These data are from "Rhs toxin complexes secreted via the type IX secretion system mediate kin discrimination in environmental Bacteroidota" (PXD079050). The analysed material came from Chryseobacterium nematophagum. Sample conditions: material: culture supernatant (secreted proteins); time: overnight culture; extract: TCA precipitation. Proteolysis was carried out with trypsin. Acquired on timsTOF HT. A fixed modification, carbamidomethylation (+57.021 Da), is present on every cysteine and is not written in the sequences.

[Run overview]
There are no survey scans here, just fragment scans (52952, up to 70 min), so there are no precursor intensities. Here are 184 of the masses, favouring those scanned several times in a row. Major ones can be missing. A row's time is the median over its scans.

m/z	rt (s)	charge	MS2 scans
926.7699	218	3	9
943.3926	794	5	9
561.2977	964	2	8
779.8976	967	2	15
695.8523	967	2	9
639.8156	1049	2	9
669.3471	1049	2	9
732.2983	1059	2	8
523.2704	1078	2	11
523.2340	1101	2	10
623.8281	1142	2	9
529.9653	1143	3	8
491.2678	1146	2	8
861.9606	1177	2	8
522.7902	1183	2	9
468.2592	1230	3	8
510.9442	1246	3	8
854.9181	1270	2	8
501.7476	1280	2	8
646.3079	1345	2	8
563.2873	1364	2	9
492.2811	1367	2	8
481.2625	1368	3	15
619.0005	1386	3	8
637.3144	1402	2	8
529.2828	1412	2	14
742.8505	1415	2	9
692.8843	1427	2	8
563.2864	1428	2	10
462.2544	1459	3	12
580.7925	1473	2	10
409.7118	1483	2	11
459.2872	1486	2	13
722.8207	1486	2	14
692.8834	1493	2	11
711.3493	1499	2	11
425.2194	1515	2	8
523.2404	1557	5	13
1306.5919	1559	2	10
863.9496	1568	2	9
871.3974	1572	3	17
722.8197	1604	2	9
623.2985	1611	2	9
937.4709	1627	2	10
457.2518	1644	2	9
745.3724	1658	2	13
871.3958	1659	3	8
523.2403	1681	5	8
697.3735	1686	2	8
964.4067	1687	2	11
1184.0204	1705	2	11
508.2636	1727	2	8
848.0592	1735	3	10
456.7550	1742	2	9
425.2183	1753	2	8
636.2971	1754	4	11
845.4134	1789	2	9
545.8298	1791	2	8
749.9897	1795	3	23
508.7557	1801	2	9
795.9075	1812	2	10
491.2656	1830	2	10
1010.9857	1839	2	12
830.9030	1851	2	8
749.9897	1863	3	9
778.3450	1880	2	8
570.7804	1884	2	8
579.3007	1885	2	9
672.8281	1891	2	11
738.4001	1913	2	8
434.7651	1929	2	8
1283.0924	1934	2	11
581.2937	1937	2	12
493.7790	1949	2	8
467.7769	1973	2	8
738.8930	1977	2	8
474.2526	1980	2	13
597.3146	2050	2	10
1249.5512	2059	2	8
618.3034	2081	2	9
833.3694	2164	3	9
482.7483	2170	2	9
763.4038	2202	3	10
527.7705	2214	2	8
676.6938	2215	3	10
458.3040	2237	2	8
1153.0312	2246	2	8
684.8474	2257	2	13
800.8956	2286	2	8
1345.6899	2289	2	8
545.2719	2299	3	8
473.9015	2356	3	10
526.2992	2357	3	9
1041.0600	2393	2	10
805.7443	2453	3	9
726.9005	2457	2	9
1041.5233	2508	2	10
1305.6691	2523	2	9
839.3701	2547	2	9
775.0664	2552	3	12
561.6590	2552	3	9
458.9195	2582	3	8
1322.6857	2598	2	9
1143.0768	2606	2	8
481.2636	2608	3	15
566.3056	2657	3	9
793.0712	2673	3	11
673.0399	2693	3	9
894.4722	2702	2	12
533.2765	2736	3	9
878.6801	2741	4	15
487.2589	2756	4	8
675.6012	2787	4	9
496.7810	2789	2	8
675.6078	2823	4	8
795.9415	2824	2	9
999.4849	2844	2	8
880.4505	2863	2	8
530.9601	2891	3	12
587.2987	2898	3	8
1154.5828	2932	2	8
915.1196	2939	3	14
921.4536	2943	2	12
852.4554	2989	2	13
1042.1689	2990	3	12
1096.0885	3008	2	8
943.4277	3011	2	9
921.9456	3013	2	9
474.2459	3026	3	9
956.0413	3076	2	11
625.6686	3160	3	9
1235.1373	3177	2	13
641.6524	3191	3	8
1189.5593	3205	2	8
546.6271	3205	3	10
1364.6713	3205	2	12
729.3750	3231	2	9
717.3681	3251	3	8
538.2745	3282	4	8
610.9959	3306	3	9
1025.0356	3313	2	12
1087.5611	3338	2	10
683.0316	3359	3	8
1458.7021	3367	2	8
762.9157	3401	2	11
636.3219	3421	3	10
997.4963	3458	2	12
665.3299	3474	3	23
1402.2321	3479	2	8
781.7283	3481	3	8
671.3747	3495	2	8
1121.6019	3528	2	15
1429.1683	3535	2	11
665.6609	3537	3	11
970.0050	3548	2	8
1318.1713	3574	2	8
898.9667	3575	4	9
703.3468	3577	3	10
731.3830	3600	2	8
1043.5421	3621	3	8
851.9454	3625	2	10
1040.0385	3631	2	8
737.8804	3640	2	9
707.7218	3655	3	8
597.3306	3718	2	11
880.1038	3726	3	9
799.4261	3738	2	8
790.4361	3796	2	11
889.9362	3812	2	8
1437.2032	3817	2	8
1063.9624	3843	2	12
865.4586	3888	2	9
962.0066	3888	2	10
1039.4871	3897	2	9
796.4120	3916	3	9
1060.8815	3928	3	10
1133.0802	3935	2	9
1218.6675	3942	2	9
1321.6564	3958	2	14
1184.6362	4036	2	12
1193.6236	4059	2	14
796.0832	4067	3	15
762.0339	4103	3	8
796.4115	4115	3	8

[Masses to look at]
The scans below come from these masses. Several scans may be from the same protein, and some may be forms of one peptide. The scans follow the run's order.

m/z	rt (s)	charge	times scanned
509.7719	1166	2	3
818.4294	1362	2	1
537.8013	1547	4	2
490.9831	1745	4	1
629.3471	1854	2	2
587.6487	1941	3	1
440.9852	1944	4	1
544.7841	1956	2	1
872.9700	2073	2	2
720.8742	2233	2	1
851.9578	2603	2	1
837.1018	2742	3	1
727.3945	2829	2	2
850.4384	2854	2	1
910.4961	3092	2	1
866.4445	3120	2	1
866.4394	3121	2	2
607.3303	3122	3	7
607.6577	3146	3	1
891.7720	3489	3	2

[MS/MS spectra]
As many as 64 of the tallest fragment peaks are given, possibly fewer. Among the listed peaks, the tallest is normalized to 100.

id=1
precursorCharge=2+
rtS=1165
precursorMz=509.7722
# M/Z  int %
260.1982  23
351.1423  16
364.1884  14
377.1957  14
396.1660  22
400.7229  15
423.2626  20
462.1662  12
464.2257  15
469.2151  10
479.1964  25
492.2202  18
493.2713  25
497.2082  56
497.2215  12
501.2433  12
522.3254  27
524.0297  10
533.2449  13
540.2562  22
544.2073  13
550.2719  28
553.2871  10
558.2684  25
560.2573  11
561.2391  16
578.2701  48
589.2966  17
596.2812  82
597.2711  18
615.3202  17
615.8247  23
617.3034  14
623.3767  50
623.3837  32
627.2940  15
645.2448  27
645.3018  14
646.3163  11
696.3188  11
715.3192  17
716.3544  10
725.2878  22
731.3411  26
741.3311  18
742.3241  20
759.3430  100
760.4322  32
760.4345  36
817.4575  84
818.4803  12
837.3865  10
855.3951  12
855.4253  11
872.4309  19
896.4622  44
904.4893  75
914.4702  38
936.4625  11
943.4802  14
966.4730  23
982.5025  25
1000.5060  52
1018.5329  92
Peptide: NSGHTVYIK
Conf.: 0.99
Alternatives: -
Source protein: MarR family transcriptional regulator (D1631_10855, A0A3M7THM9)
Annotated peaks: y2+ (260.1982), int(TVY) (364.1884), b4+ (396.1660), y7-NH3++ (400.7229), y3+ (423.2626), a5+ (469.2151), b5-H2O+ (479.1964), b5+ (497.2082), int(HTVY) (501.2433), y4+ (522.3254), b6-H2O+ (578.2701), b6+ (596.2812), y5+ (623.3767), b7-H2O+ (741.3311), b7-NH3+ (742.3241), b7+ (759.3430), y6+ (760.4345), y7+ (817.4575), b8-NH3+ (855.3951), b8+ (872.4309), y8+ (904.4893), prec+ (1018.5329)

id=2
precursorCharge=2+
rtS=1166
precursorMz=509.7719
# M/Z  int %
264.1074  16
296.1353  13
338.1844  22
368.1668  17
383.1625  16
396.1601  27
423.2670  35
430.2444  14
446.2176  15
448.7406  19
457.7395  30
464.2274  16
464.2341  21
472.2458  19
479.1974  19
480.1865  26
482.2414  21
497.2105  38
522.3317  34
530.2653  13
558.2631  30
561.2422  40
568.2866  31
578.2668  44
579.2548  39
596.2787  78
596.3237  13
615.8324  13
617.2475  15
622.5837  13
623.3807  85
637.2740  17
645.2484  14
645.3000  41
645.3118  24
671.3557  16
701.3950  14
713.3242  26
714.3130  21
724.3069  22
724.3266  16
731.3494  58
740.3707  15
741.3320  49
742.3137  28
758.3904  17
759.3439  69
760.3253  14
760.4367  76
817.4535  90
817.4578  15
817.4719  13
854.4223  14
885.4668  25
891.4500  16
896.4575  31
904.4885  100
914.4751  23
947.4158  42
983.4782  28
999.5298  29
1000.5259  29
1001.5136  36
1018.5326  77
The same precursor as scan 1 and at about the same time. Recurring here: scan 1's b5+, b6+, b7+, y4+, y5+, y6+, y7+ and y8+.
Peptide: NSGHTVYIK
Conf.: 0.99
Alternatives: -
Source protein: MarR family transcriptional regulator (D1631_10855, A0A3M7THM9)
Annotated peaks: int(GHT) (296.1353), int(HTV) (338.1844), a4+ (368.1668), b4+ (396.1601), b5-H2O+ (479.1974), b5-NH3+ (480.1865), b5+ (497.2105), y4+ (522.3317), a6+ (568.2866), b6-H2O+ (578.2668), b6-NH3+ (579.2548), b6+ (596.2787), y5+ (623.3807), a7+ (731.3494), b7-H2O+ (741.3320), b7-NH3+ (742.3137), b7+ (759.3439), y6+ (760.4367), y7+ (817.4578), b8-H2O+ (854.4223), y8+ (904.4885), prec+ (1018.5326)

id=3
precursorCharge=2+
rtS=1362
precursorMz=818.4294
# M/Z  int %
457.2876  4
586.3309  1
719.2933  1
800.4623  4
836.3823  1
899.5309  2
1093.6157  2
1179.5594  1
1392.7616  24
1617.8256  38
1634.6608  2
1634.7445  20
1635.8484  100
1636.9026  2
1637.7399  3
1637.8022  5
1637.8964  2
Peptide: QDPTTGHVTLEPGKR
Conf.: 0.90
Alternatives: -
Source protein: Probable ATP-binding protein YbiT (D1631_01175, A0A3M7LGC0)
Annotated peaks: y4+ (457.2876), y5+ (586.3309), y7+ (800.4623), b8+ (836.3823), y8+ (899.5309), y10+ (1093.6157), b11+ (1179.5594), y13+ (1392.7616), prec+ (1635.8484)

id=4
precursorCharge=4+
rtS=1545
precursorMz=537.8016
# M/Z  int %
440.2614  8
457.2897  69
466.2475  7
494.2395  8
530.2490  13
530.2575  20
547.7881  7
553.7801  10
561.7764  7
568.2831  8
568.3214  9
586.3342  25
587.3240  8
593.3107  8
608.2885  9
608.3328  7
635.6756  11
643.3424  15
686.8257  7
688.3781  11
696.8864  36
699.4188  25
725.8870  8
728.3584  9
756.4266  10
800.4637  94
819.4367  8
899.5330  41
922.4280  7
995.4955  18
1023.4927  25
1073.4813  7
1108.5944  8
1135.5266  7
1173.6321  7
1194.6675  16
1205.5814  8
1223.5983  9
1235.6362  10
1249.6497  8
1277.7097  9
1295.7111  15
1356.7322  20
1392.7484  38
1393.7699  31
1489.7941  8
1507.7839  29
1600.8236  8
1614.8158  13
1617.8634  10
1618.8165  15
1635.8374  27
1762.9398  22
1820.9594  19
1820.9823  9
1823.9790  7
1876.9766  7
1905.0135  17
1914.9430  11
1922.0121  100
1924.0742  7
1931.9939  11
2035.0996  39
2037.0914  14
Relative to scan 3, this peptide measures about 512.33 Da heavier. Recurring here: that scan's y4+, y5+, y7+, y8+ and y13+.
Peptide: ILTGKQDPTTGHVTLEPGKR
Conf.: 0.99
Alternatives: -
Source protein: Probable ATP-binding protein YbiT (D1631_01175, A0A3M7LGC0)
Annotated peaks: y4-NH3+ (440.2614), y4+ (457.2897), int(PTTGH) (494.2395), b11-H2O++ (547.7881), y5-H2O+ (568.3214), y5+ (586.3342), y13-NH3++ (688.3781), y13++ (696.8864), y6+ (699.4188), b7+ (756.4266), y7+ (800.4637), y8+ (899.5330), y11+ (1194.6675), b12+ (1249.6497), y12-H2O+ (1277.7097), y12+ (1295.7111), y13+ (1392.7484), y14-H2O+ (1489.7941), y14+ (1507.7839), y15-H2O+ (1617.8634), y15-NH3+ (1618.8165), y15+ (1635.8374), y17+ (1820.9594), y18-NH3+ (1905.0135), y18+ (1922.0121), y19+ (2035.0996)

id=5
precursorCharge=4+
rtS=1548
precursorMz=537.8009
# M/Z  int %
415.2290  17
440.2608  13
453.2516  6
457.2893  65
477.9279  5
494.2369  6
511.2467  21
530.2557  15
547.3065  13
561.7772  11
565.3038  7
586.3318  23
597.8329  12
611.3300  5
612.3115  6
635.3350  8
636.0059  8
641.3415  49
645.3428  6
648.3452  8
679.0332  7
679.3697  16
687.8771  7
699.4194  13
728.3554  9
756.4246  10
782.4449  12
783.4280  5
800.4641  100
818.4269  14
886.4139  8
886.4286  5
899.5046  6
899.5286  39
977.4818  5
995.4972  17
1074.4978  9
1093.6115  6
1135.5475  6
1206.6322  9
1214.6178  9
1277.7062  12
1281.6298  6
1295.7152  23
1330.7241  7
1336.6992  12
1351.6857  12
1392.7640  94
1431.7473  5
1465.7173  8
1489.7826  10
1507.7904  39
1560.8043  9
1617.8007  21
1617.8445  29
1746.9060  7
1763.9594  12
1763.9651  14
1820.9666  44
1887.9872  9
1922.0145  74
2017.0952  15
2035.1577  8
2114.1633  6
Same precursor as scan 4 and at about the same time. The peaks in common include scan 4's y6+, y7+, y8+, y12+, y13+, y14+, y17+ and y18+.
Peptide: ILTGKQDPTTGHVTLEPGKR
Conf.: 0.99
Alternatives: -
Source protein: Probable ATP-binding protein YbiT (D1631_01175, A0A3M7LGC0)
Annotated peaks: int(TGKQ) (415.2290), y4-NH3+ (440.2608), y4+ (457.2893), int(PTTGH) (494.2369), y10++ (547.3065), y5+ (586.3318), y11++ (597.8329), y18+++ (641.3415), y19+++ (679.0332), y19+++ M+1 (679.3697), y13-H2O++ (687.8771), y6+ (699.4194), b7+ (756.4246), y7-H2O+ (782.4449), y7+ (800.4641), y15++ (818.4269), y8+ (899.5286), y10+ (1093.6115), y12-H2O+ (1277.7062), y12+ (1295.7152), b13-H2O+ (1330.7241), y13+ (1392.7640), b14-H2O+ (1431.7473), y14-H2O+ (1489.7826), y14+ (1507.7904), y15-H2O+ (1617.8445), y16-NH3+ (1746.9060), y16+ (1763.9594), y17+ (1820.9666), y18+ (1922.0145), y19-H2O+ (2017.0952)

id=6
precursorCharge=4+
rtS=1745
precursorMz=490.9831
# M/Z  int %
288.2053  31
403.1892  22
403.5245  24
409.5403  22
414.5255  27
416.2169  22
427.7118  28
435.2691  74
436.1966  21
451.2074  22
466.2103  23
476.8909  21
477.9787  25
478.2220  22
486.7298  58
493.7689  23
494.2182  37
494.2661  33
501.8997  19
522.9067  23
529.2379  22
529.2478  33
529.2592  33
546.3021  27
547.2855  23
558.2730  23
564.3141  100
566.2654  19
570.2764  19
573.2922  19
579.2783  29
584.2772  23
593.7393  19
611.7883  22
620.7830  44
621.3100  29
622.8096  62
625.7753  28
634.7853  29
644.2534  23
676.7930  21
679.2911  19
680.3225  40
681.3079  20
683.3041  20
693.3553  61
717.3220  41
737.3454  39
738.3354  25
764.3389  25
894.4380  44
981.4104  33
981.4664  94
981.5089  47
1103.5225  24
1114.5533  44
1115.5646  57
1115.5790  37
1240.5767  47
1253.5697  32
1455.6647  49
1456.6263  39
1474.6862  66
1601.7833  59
Peptide: [Gln->pyro-Glu]-QFTKNDEERHEEFIR
Conf.: 0.99
Alternatives: -
Source protein: Probable ATP-binding protein YbiT (D1631_01175, A0A3M7LGC0)
Annotated peaks: y2+ (288.2053), y3+ (435.2691), prec-NH3++++ (486.7298), y7++ (493.7689), y4-H2O+ (546.3021), y4-NH3+ (547.2855), y8++ (558.2730), y4+ (564.3141), b9++ (566.2654), b5-H2O+ (584.2772), y9++ (622.8096), b10-H2O++ (625.7753), b10++ (634.7853), y10++ (680.3225), y5+ (693.3553), b6+ (717.3220), y11++ (737.3454), y8+ (1115.5646), y11-H2O+ (1455.6647), y11-NH3+ (1456.6263), y12+ (1601.7833)

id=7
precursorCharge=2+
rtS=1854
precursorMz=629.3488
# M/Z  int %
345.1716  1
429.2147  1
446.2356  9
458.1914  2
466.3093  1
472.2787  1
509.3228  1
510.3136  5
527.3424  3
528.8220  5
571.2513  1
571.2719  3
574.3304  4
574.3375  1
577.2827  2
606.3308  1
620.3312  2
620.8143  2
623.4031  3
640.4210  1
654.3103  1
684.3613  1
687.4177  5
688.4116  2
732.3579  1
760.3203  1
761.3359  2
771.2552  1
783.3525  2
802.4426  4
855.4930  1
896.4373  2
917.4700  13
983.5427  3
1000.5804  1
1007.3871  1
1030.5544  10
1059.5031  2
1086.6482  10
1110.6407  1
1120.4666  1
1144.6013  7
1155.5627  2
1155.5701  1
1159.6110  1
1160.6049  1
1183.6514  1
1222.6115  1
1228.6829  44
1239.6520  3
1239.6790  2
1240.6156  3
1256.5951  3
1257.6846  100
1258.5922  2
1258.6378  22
Peptide: LNIDDIKPSSR
Conf.: 0.99
Alternatives: -
Source protein: Probable ATP-binding protein YbiT (D1631_01175, A0A3M7LGC0)
Annotated peaks: y4-NH3+ (429.2147), y4+ (446.2356), b5+ (571.2719), y5+ (574.3304), prec-H2O++ (620.3312), b6+ (684.3613), y6+ (687.4177), y7+ (802.4426), y8+ (917.4700), y9+ (1030.5544), y10+ (1144.6013), prec+ (1257.6846)

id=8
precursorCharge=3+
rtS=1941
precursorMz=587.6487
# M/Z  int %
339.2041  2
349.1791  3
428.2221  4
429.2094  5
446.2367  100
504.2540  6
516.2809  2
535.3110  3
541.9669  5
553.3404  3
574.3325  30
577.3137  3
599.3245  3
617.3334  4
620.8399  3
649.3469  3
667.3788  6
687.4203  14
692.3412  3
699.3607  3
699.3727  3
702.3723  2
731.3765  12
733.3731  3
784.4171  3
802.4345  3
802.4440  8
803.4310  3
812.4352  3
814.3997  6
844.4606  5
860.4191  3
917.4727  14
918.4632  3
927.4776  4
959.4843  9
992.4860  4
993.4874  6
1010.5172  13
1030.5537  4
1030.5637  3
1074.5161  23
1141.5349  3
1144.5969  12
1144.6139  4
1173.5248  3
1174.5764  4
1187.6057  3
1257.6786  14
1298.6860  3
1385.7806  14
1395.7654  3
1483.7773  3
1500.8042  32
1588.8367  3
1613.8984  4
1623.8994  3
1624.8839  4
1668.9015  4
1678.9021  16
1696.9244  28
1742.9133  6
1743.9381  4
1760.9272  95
Compared with scan 7, this peptide measures about 503.24 Da heavier. Shared peaks include scan 7's y4+, y5+, y6+, y7+, y8+, y9+ and y10+. Moved by the same mass: scan 7's b5+ to 1074.5161 (b9+ here), b6+ to 1187.6057 (b10+ here).
Peptide: M[Oxidation]IDKLNIDDIKPSSR
Conf.: 0.99
Alternatives: -
Source protein: Probable ATP-binding protein YbiT (D1631_01175, A0A3M7LGC0)
Annotated peaks: y4-H2O+ (428.2221), y4-NH3+ (429.2094), y4+ (446.2367), b4+ (504.2540), y5+ (574.3325), b5-H2O+ (599.3245), b5+ (617.3334), b11-H2O++ (649.3469), b6-CH4SO+ (667.3788), y6+ (687.4203), b6+ (731.3765), y7+ (802.4440), b7+ (844.4606), y8+ (917.4727), b8+ (959.4843), b9-CH4SO+ (1010.5172), y9+ (1030.5537), b9+ (1074.5161), y10+ (1144.5969), b10+ (1187.6057), y11+ (1257.6786), y12+ (1385.7806), y13-NH3+ (1483.7773), y13+ (1500.8042), y14+ (1613.8984), prec+ (1760.9272)

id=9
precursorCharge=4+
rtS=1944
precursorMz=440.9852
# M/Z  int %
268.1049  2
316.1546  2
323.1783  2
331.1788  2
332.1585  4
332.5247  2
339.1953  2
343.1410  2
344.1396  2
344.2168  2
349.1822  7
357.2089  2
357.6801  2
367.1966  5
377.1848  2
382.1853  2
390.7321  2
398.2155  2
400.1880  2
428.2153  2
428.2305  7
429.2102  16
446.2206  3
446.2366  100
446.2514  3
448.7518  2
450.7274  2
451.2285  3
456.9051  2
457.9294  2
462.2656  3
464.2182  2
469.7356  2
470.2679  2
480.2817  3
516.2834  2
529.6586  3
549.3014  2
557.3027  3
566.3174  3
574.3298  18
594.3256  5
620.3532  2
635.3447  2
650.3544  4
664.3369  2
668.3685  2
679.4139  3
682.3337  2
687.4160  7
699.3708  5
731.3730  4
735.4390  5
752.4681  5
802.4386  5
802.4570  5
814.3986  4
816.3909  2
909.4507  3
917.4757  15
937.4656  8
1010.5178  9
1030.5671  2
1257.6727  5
Same neutral mass as scan 8, in a different charge state and at about the same time. Shared peaks include that scan's b6+, y4+, y5+, y6+, y7+, y8+, y9+ and y11+.
Peptide: M[Oxidation]IDKLNIDDIKPSSR
Conf.: 0.99
Alternatives: -
Source protein: Probable ATP-binding protein YbiT (D1631_01175, A0A3M7LGC0)
Annotated peaks: y3-H2O+ (331.1788), y3-NH3+ (332.1585), y6++ (344.2168), y3+ (349.1822), b6-NH3++ (357.6801), y4-H2O+ (428.2305), y4-NH3+ (429.2102), y4+ (446.2366), y8-NH3++ (450.7274), y5-NH3+ (557.3027), y5+ (574.3298), y6+ (687.4160), b6+ (731.3730), y7+ (802.4386), y8+ (917.4757), b9-CH4SO+ (1010.5178), y9+ (1030.5671), y11+ (1257.6727)

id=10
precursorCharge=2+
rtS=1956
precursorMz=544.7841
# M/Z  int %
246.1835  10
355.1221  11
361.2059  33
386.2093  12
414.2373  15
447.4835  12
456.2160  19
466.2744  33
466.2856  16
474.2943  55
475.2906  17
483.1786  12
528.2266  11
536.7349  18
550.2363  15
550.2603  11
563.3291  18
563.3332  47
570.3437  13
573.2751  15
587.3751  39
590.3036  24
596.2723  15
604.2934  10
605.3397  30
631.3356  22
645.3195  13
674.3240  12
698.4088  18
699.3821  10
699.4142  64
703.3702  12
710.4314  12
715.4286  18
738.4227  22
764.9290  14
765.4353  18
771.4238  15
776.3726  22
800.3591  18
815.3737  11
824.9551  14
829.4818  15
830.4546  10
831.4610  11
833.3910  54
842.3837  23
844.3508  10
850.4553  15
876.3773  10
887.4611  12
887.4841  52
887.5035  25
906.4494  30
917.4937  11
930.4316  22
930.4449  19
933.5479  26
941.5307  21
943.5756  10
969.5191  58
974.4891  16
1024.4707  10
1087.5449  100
Peptide: EAGDQILDVK via the M+1 peak
Conf.: 0.99
Alternatives: -
Source protein: Probable ATP-binding protein YbiT (D1631_01175, A0A3M7LGC0)
Annotated peaks: y2+ (246.1835), b4-H2O+ (355.1221), y3+ (361.2059), y4+ (474.2943), b5-H2O+ (483.1786), y5-NH3+ (570.3437), y5+ (587.3751), b6-H2O+ (596.2723), y6-NH3+ (698.4088), y6-NH3+ M+1 (699.4142), y6+ (715.4286), y7+ (830.4546), y7+ M+1 (831.4610), b8+ (842.3837), y8+ (887.4841)

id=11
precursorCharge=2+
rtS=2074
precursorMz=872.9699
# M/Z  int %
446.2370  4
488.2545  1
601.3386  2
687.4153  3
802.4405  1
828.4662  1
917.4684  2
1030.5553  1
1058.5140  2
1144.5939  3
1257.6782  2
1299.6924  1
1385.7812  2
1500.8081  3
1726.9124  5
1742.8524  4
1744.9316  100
Relative to scan 9, the neutral mass is about 15.99 Da lighter. The peaks in common include scan 9's y4+, y6+, y7+, y8+, y9+ and y11+.
Peptide: MIDKLNIDDIKPSSR
Conf.: 0.99
Alternatives: -
Source protein: Probable ATP-binding protein YbiT (D1631_01175, A0A3M7LGC0)
Annotated peaks: y4+ (446.2370), b4+ (488.2545), b5+ (601.3386), y6+ (687.4153), y7+ (802.4405), b7+ (828.4662), y8+ (917.4684), y9+ (1030.5553), b9+ (1058.5140), y10+ (1144.5939), y11+ (1257.6782), b11+ (1299.6924), y12+ (1385.7812), y13+ (1500.8081), prec+ (1744.9316)

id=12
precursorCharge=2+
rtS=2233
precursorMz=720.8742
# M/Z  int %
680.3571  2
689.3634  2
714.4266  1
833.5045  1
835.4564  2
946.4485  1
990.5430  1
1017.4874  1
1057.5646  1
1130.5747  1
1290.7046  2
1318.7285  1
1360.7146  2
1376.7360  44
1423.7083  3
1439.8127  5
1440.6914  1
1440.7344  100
Peptide: RYPAIIFEM[Oxidation]ER
Conf.: 0.60
Alternatives: something else (0.40)
Source protein: Probable ATP-binding protein YbiT (D1631_01175, A0A3M7LGC0), if the peptide is right
Annotated peaks: b6+ (714.4266), b8+ (990.5430), y9-CH4SO+ (1057.5646), prec+ (1440.7344)

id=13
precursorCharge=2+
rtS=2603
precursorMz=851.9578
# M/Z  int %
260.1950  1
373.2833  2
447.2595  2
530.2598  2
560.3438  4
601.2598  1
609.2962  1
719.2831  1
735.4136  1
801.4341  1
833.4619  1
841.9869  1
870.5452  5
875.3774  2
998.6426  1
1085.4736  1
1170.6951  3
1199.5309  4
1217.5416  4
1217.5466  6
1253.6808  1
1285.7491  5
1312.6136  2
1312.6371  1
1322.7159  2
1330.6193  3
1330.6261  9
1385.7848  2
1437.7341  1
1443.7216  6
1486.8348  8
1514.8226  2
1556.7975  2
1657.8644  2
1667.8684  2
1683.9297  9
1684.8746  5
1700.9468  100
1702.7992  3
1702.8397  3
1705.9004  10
Peptide: TSNDSVDRDLNILLK
Conf.: 0.99
Alternatives: -
Source protein: MarR family transcriptional regulator (D1631_10855, A0A3M7THM9)
Annotated peaks: y2+ (260.1950), y3+ (373.2833), b7+ (719.2831), y14++ (801.4341), b8+ (875.3774), b10-H2O+ (1085.4736), b11-H2O+ (1199.5309), b11+ (1217.5416), y11+ (1285.7491), b12-H2O+ (1312.6136), b12+ (1330.6261), b13+ (1443.7216), y13+ (1514.8226), b14+ (1556.7975)

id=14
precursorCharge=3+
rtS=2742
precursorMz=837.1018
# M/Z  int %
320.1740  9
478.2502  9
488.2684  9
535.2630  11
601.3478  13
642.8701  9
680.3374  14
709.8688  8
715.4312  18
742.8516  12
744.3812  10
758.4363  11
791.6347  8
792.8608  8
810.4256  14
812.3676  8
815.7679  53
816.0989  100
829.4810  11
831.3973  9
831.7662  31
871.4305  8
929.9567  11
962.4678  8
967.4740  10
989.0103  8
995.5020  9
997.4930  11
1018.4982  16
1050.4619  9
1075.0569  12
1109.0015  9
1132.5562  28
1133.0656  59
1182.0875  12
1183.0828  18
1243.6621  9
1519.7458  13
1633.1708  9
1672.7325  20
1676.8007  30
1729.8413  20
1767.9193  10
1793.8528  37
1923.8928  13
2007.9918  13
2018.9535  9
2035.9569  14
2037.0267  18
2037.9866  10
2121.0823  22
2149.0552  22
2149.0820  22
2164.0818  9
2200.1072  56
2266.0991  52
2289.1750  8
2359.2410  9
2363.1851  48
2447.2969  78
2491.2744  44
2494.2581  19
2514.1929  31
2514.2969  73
Peptide: RYPAIIFEM[Oxidation]EREAGDQILDVK
Conf.: 0.99
Alternatives: -
Source protein: Probable ATP-binding protein YbiT (D1631_01175, A0A3M7LGC0)
Annotated peaks: b2+ (320.1740), b4+ (488.2684), b5+ (601.3478), y6+ (715.4312), prec-CH4SO+++ (815.7679), prec-CH4SO+++ M+1 (816.0989), b14-H2O++ (831.3973), b17++ (1018.4982), b18++ (1075.0569), b19++ (1132.5562), b19++ M+1 (1133.0656), b20++ (1182.0875), y11+ (1243.6621), y13+ (1519.7458), a17+ (2007.9918), b17-NH3+ (2018.9535), b17+ (2035.9569), a18+ (2121.0823), b18+ (2149.0820), b19-CH4SO+ (2200.1072), y20-CH4SO+ (2289.1750), b20+ (2363.1851)

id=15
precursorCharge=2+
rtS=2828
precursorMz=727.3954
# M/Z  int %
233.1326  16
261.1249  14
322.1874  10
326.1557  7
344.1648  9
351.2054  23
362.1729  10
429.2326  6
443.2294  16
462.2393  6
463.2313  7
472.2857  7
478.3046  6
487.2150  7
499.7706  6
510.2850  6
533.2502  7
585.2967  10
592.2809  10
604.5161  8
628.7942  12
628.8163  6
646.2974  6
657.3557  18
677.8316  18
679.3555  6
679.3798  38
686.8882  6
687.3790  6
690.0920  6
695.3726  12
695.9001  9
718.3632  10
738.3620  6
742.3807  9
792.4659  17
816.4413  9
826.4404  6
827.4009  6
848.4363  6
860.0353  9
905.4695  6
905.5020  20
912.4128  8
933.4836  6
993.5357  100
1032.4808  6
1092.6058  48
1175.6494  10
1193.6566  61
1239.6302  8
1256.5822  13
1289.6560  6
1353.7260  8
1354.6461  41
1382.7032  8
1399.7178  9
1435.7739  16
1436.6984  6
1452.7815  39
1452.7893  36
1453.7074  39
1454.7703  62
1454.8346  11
Peptide: M[Oxidation]LTVSNLSLQFGK
Conf.: 0.99
Alternatives: -
Source protein: Probable ATP-binding protein YbiT (D1631_01175, A0A3M7LGC0)
Annotated peaks: a2+ (233.1326), b2+ (261.1249), b3-H2O+ (344.1648), y3+ (351.2054), b3+ (362.1729), b4-H2O+ (443.2294), y4-NH3+ (462.2393), y6+ (679.3798), y7+ (792.4659), y9+ (993.5357), y10+ (1092.6058), y11-H2O+ (1175.6494), y11+ (1193.6566), b12-H2O+ (1289.6560)

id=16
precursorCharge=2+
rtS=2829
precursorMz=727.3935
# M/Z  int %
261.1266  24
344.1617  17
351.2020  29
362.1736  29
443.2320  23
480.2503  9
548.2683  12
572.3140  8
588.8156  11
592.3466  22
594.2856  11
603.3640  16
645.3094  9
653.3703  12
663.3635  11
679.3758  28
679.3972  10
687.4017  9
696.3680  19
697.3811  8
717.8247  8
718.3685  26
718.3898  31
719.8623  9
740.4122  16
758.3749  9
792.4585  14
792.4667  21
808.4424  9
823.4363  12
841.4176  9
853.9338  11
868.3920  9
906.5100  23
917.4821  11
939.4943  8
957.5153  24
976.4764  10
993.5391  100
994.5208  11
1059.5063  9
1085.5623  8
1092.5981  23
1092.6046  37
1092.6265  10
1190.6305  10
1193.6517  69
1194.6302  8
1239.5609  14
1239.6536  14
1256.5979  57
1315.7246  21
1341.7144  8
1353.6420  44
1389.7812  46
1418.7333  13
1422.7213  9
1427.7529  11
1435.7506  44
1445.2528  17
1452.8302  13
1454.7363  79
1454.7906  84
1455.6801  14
The same precursor as scan 15 and at about the same time. The peaks in common include that scan's b2+, b3+, y3+, y6+, y7+, y9+, y10+ and y11+.
Peptide: M[Oxidation]LTVSNLSLQFGK
Conf.: 0.99
Alternatives: -
Source protein: Probable ATP-binding protein YbiT (D1631_01175, A0A3M7LGC0)
Annotated peaks: b2+ (261.1266), b3-H2O+ (344.1617), y3+ (351.2020), b3+ (362.1736), b4-H2O+ (443.2320), b5+ (548.2683), y11-NH3++ (588.8156), y5+ (592.3466), y6+ (679.3758), prec-H2O++ (718.3898), b7-NH3+ (758.3749), y7+ (792.4585), y8+ (906.5100), b9-H2O+ (957.5153), y9+ (993.5391), b10-H2O+ (1085.5623), y10+ (1092.6046), y11+ (1193.6517)

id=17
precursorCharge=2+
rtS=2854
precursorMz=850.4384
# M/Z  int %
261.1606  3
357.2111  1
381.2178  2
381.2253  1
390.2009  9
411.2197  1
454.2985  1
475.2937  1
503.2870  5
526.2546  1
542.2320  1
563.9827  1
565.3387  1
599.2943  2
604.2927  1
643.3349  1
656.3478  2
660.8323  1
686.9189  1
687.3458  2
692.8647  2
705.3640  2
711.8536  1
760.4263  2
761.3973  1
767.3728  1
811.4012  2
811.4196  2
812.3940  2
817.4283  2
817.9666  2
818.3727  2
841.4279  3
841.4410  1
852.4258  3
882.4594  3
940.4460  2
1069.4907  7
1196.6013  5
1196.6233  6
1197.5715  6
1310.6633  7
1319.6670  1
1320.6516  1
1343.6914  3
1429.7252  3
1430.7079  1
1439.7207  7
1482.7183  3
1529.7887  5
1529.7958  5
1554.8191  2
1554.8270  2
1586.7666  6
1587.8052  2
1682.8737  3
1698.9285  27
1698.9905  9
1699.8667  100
Peptide: LFEIKEEMDALYAK
Conf.: 0.99
Alternatives: -
Source protein: Probable ATP-binding protein YbiT (D1631_01175, A0A3M7LGC0)
Annotated peaks: b2+ (261.1606), y3+ (381.2178), b3+ (390.2009), a4+ (475.2937), b4+ (503.2870), y5+ (565.3387), y10++ (599.2943), y12-NH3++ (711.8536), b6+ (760.4263), y7+ (811.4012), prec-H2O++ (841.4279), y8+ (940.4460), y9+ (1069.4907), y10+ (1197.5715), y11+ (1310.6633), b11+ (1319.6670), y12+ (1439.7207), b12+ (1482.7183), y13+ (1586.7666), prec+ (1699.8667)

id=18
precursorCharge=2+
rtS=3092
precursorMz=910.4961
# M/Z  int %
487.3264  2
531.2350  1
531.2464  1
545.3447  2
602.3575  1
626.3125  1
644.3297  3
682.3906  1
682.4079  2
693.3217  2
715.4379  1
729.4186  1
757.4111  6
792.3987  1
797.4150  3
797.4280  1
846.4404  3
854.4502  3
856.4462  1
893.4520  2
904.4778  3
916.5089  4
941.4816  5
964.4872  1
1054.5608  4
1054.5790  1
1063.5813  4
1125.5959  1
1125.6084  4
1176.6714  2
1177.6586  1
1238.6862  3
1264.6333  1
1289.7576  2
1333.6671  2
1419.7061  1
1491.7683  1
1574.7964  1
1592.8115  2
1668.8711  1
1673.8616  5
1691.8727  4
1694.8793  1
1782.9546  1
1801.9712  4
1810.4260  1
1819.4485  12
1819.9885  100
Peptide: TKDGELLFSNIDLNLK
Conf.: 0.99
Alternatives: -
Source protein: Probable ATP-binding protein YbiT (D1631_01175, A0A3M7LGC0)
Annotated peaks: y4+ (487.3264), b5+ (531.2464), y5+ (602.3575), b6-H2O+ (626.3125), b6+ (644.3297), y6+ (715.4379), a7+ (729.4186), b7+ (757.4111), b8+ (904.4778), y8+ (916.5089), y9+ (1063.5813), y10+ (1176.6714), y11+ (1289.7576), b12+ (1333.6671), b15+ (1673.8616), prec+ (1819.9885)

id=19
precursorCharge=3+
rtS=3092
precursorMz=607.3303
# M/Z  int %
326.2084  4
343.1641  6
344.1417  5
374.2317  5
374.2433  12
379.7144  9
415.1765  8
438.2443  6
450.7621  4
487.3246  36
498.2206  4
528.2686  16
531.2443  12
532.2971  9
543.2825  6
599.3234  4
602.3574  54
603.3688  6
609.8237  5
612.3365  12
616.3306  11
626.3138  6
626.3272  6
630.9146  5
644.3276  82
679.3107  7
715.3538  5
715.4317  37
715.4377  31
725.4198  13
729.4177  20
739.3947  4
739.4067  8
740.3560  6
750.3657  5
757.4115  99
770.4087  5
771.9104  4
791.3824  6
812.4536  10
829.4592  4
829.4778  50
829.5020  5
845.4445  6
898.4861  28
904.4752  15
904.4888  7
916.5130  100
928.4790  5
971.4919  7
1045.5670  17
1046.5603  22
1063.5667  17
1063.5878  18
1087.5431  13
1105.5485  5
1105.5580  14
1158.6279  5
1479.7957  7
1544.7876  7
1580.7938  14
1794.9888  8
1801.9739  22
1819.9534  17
Same neutral mass as scan 18, in a different charge state and at about the same time. Shared peaks include that scan's b6+, b7+, b8+, y4+, y5+, y6+, y8+ and y9+.
Peptide: TKDGELLFSNIDLNLK
Conf.: 0.99
Alternatives: -
Source protein: Probable ATP-binding protein YbiT (D1631_01175, A0A3M7LGC0)
Annotated peaks: int(NID) (343.1641), y3+ (374.2433), y4+ (487.3246), b5+ (531.2443), y9++ (532.2971), y5+ (602.3574), b11++ (609.8237), a6+ (616.3306), b6-H2O+ (626.3138), b6+ (644.3276), b13-NH3++ (715.3538), y6+ (715.4377), y13-H2O++ (729.4177), b7-H2O+ (739.3947), b7+ (757.4115), y7-NH3+ (812.4536), y7+ (829.4778), y8-H2O+ (898.4861), b8+ (904.4752), y8+ (916.5130), y9-H2O+ (1045.5670), y9-NH3+ (1046.5603), y9+ (1063.5878), b10-H2O+ (1087.5431), b10+ (1105.5485)

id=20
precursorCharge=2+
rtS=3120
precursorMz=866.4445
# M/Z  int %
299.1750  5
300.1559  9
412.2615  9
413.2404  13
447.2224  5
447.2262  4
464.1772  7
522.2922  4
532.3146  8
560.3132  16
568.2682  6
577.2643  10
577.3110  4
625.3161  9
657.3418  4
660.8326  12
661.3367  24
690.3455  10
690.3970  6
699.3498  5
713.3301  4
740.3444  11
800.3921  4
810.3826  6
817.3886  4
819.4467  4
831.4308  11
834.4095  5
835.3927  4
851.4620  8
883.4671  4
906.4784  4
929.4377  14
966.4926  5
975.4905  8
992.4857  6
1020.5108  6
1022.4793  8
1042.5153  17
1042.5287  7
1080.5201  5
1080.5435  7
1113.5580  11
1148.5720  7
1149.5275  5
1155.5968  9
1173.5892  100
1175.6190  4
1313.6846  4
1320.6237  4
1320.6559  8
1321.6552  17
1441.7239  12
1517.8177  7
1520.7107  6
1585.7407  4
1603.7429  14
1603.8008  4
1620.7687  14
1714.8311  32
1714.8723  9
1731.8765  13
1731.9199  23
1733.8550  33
Peptide: ANYDLILETNQYFK
Conf.: 0.90
Alternatives: -
Source protein: MarR family transcriptional regulator (D1631_10855, A0A3M7THM9)
Annotated peaks: b4+ (464.1772), y4-NH3+ (568.2682), b5+ (577.2643), b6+ (690.3455), y5+ (699.3498), y6+ (800.3921), y7+ (929.4377), y8+ (1042.5153), y9+ (1155.5968), b13+ (1585.7407)
Likely also present: ANLIFPTGSPSWSNIK [z=2] - y7+ (831.4308), y9+ (975.4905), y11+ (1173.5892), y12+ (1320.6559)

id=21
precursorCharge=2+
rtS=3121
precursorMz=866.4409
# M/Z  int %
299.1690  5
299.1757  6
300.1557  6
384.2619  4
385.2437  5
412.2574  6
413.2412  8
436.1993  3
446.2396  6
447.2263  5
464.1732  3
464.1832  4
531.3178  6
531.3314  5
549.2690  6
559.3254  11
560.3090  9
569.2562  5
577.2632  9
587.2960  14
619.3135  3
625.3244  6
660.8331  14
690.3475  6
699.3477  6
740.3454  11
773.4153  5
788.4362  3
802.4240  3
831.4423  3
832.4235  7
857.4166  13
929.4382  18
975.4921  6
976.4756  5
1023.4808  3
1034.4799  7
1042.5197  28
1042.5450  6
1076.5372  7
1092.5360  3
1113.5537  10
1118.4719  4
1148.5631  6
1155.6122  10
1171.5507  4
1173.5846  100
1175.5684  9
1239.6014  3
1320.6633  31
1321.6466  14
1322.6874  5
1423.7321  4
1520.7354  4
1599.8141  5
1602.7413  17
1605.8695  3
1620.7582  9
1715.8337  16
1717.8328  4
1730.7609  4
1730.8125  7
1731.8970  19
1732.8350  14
Same precursor as scan 20 and at about the same time. Recurring here: scan 20's b5+, b6+, y5+, y7+, y8+ and y9+.
Peptide: ANYDLILETNQYFK
Conf.: 0.90
Alternatives: -
Source protein: MarR family transcriptional regulator (D1631_10855, A0A3M7THM9)
Annotated peaks: a5+ (549.2690), b5+ (577.2632), b6+ (690.3475), y5+ (699.3477), y7+ (929.4382), y8+ (1042.5197), y9+ (1155.6122)
Likely also present: ANLIFPTGSPSWSNIK [z=2] - b4+ (412.2574), b5+ (559.3254), y7+ (831.4423), y9+ (975.4921), y10+ (1076.5372), y12+ (1320.6633)

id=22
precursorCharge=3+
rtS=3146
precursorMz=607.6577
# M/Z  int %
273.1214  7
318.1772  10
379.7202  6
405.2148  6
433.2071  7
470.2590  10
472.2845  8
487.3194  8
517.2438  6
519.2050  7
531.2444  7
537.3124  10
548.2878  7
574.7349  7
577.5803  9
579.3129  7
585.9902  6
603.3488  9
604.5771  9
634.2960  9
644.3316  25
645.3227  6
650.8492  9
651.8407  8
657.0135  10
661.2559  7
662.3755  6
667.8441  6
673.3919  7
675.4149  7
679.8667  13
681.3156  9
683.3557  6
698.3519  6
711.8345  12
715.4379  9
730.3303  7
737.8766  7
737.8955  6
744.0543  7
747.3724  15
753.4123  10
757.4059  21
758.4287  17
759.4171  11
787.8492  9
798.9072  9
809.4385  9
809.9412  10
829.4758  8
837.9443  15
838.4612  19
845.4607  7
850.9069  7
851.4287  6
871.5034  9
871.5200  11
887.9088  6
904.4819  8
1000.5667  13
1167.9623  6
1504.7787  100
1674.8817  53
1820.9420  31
Peptide: TKDGELLFSN[Deamidated]IDLNLK
Conf.: 0.35
Alternatives: TKDGELLFSNIDLNLK via the M+1 peak (0.20); something else (0.45)
Either deamidation, or the instrument picked a heavier isotope.
Source protein: Probable ATP-binding protein YbiT (D1631_01175, A0A3M7LGC0), if the peptide is right
Annotated peaks, assuming the first: y4+ (487.3194), b5+ (531.2444), b6+ (644.3316), b12++ (667.8441), y6+ (715.4379), b7+ (757.4059), b15++ (837.9443), b8+ (904.4819), b15+ (1674.8817)

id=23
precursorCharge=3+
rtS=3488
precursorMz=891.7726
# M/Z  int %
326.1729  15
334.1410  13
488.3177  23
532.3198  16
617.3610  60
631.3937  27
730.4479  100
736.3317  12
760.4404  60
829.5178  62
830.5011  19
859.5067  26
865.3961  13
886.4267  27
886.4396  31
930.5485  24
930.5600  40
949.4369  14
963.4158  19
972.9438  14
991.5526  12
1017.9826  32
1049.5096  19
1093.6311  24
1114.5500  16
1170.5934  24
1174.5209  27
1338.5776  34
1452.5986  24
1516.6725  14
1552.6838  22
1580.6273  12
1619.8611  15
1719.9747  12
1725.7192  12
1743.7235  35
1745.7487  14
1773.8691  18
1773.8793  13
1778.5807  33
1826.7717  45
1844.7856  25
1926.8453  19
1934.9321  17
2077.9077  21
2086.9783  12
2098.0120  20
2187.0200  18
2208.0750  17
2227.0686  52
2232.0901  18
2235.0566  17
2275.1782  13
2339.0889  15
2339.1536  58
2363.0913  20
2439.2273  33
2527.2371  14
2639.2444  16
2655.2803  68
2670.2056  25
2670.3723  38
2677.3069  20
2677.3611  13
Peptide: M[Oxidation]SVLEQDHFAYDQYTVLETVLR
Conf.: 0.99
Alternatives: -
Source protein: Probable ATP-binding protein YbiT (D1631_01175, A0A3M7LGC0)
Annotated peaks: b3+ (334.1410), y4+ (488.3177), y5+ (617.3610), y6+ (730.4479), y7+ (829.5178), y8+ (930.5600), b16-H2O++ (963.4158), y17++ (1049.5096), y9+ (1093.6311), y19++ (1170.5934), b10+ (1174.5209), b12+ (1452.5986), b13-CH4SO+ (1516.6725), b14-H2O+ (1725.7192), b14+ (1743.7235), b15-H2O+ (1826.7717), b15+ (1844.7856), b16-NH3+ (1926.8453), y17+ (2098.0120), y18+ (2227.0686), y20+ (2439.2273)

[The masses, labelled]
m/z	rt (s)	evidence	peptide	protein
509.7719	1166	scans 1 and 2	NSGHTVYIK	MarR family transcriptional regulator (A0A3M7THM9)
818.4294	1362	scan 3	QDPTTGHVTLEPGKR	Probable ATP-binding protein YbiT (A0A3M7LGC0)
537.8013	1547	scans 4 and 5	ILTGKQDPTTGHVTLEPGKR	Probable ATP-binding protein YbiT (A0A3M7LGC0)
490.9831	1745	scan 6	[Gln->pyro-Glu]-QFTKNDEERHEEFIR	Probable ATP-binding protein YbiT (A0A3M7LGC0)
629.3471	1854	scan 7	LNIDDIKPSSR	Probable ATP-binding protein YbiT (A0A3M7LGC0)
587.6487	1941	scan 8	M[Oxidation]IDKLNIDDIKPSSR	Probable ATP-binding protein YbiT (A0A3M7LGC0)
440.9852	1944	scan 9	M[Oxidation]IDKLNIDDIKPSSR	Probable ATP-binding protein YbiT (A0A3M7LGC0)
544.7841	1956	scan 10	EAGDQILDVK via the M+1 peak	Probable ATP-binding protein YbiT (A0A3M7LGC0)
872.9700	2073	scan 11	MIDKLNIDDIKPSSR	Probable ATP-binding protein YbiT (A0A3M7LGC0)
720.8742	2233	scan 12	RYPAIIFEM[Oxidation]ER (uncertain)	Probable ATP-binding protein YbiT (A0A3M7LGC0), if the peptide is right
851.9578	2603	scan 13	TSNDSVDRDLNILLK	MarR family transcriptional regulator (A0A3M7THM9)
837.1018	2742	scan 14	RYPAIIFEM[Oxidation]EREAGDQILDVK	Probable ATP-binding protein YbiT (A0A3M7LGC0)
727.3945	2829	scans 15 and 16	M[Oxidation]LTVSNLSLQFGK	Probable ATP-binding protein YbiT (A0A3M7LGC0)
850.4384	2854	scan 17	LFEIKEEMDALYAK	Probable ATP-binding protein YbiT (A0A3M7LGC0)
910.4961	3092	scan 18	TKDGELLFSNIDLNLK	Probable ATP-binding protein YbiT (A0A3M7LGC0)
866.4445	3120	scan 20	ANYDLILETNQYFK	MarR family transcriptional regulator (A0A3M7THM9)
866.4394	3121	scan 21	ANYDLILETNQYFK	MarR family transcriptional regulator (A0A3M7THM9)
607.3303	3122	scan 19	TKDGELLFSNIDLNLK	Probable ATP-binding protein YbiT (A0A3M7LGC0)
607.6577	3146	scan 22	TKDGELLFSN[Deamidated]IDLNLK (only a guess)	Probable ATP-binding protein YbiT (A0A3M7LGC0), if the peptide is right
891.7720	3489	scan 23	M[Oxidation]SVLEQDHFAYDQYTVLETVLR	Probable ATP-binding protein YbiT (A0A3M7LGC0)

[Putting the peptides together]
- Scans 1, 2, 13, 20 and 21: 3 peptides of MarR family transcriptional regulator (D1631_10855, A0A3M7THM9). These scans cover residues 110-133 and 182-195 of its 201 residues.
- Scans 3, 4, 5, 6, 7, 8, 9, 10, 11, 14, 15, 16, 17, 18, 19 and 23: 11 peptides of Probable ATP-binding protein YbiT (D1631_01175, A0A3M7LGC0). These scans cover residues 1-13, 46-87, 92-105, 288-323, 328-343 and 407-421 of its 540 residues. Scans 12 and 22 may belong here too.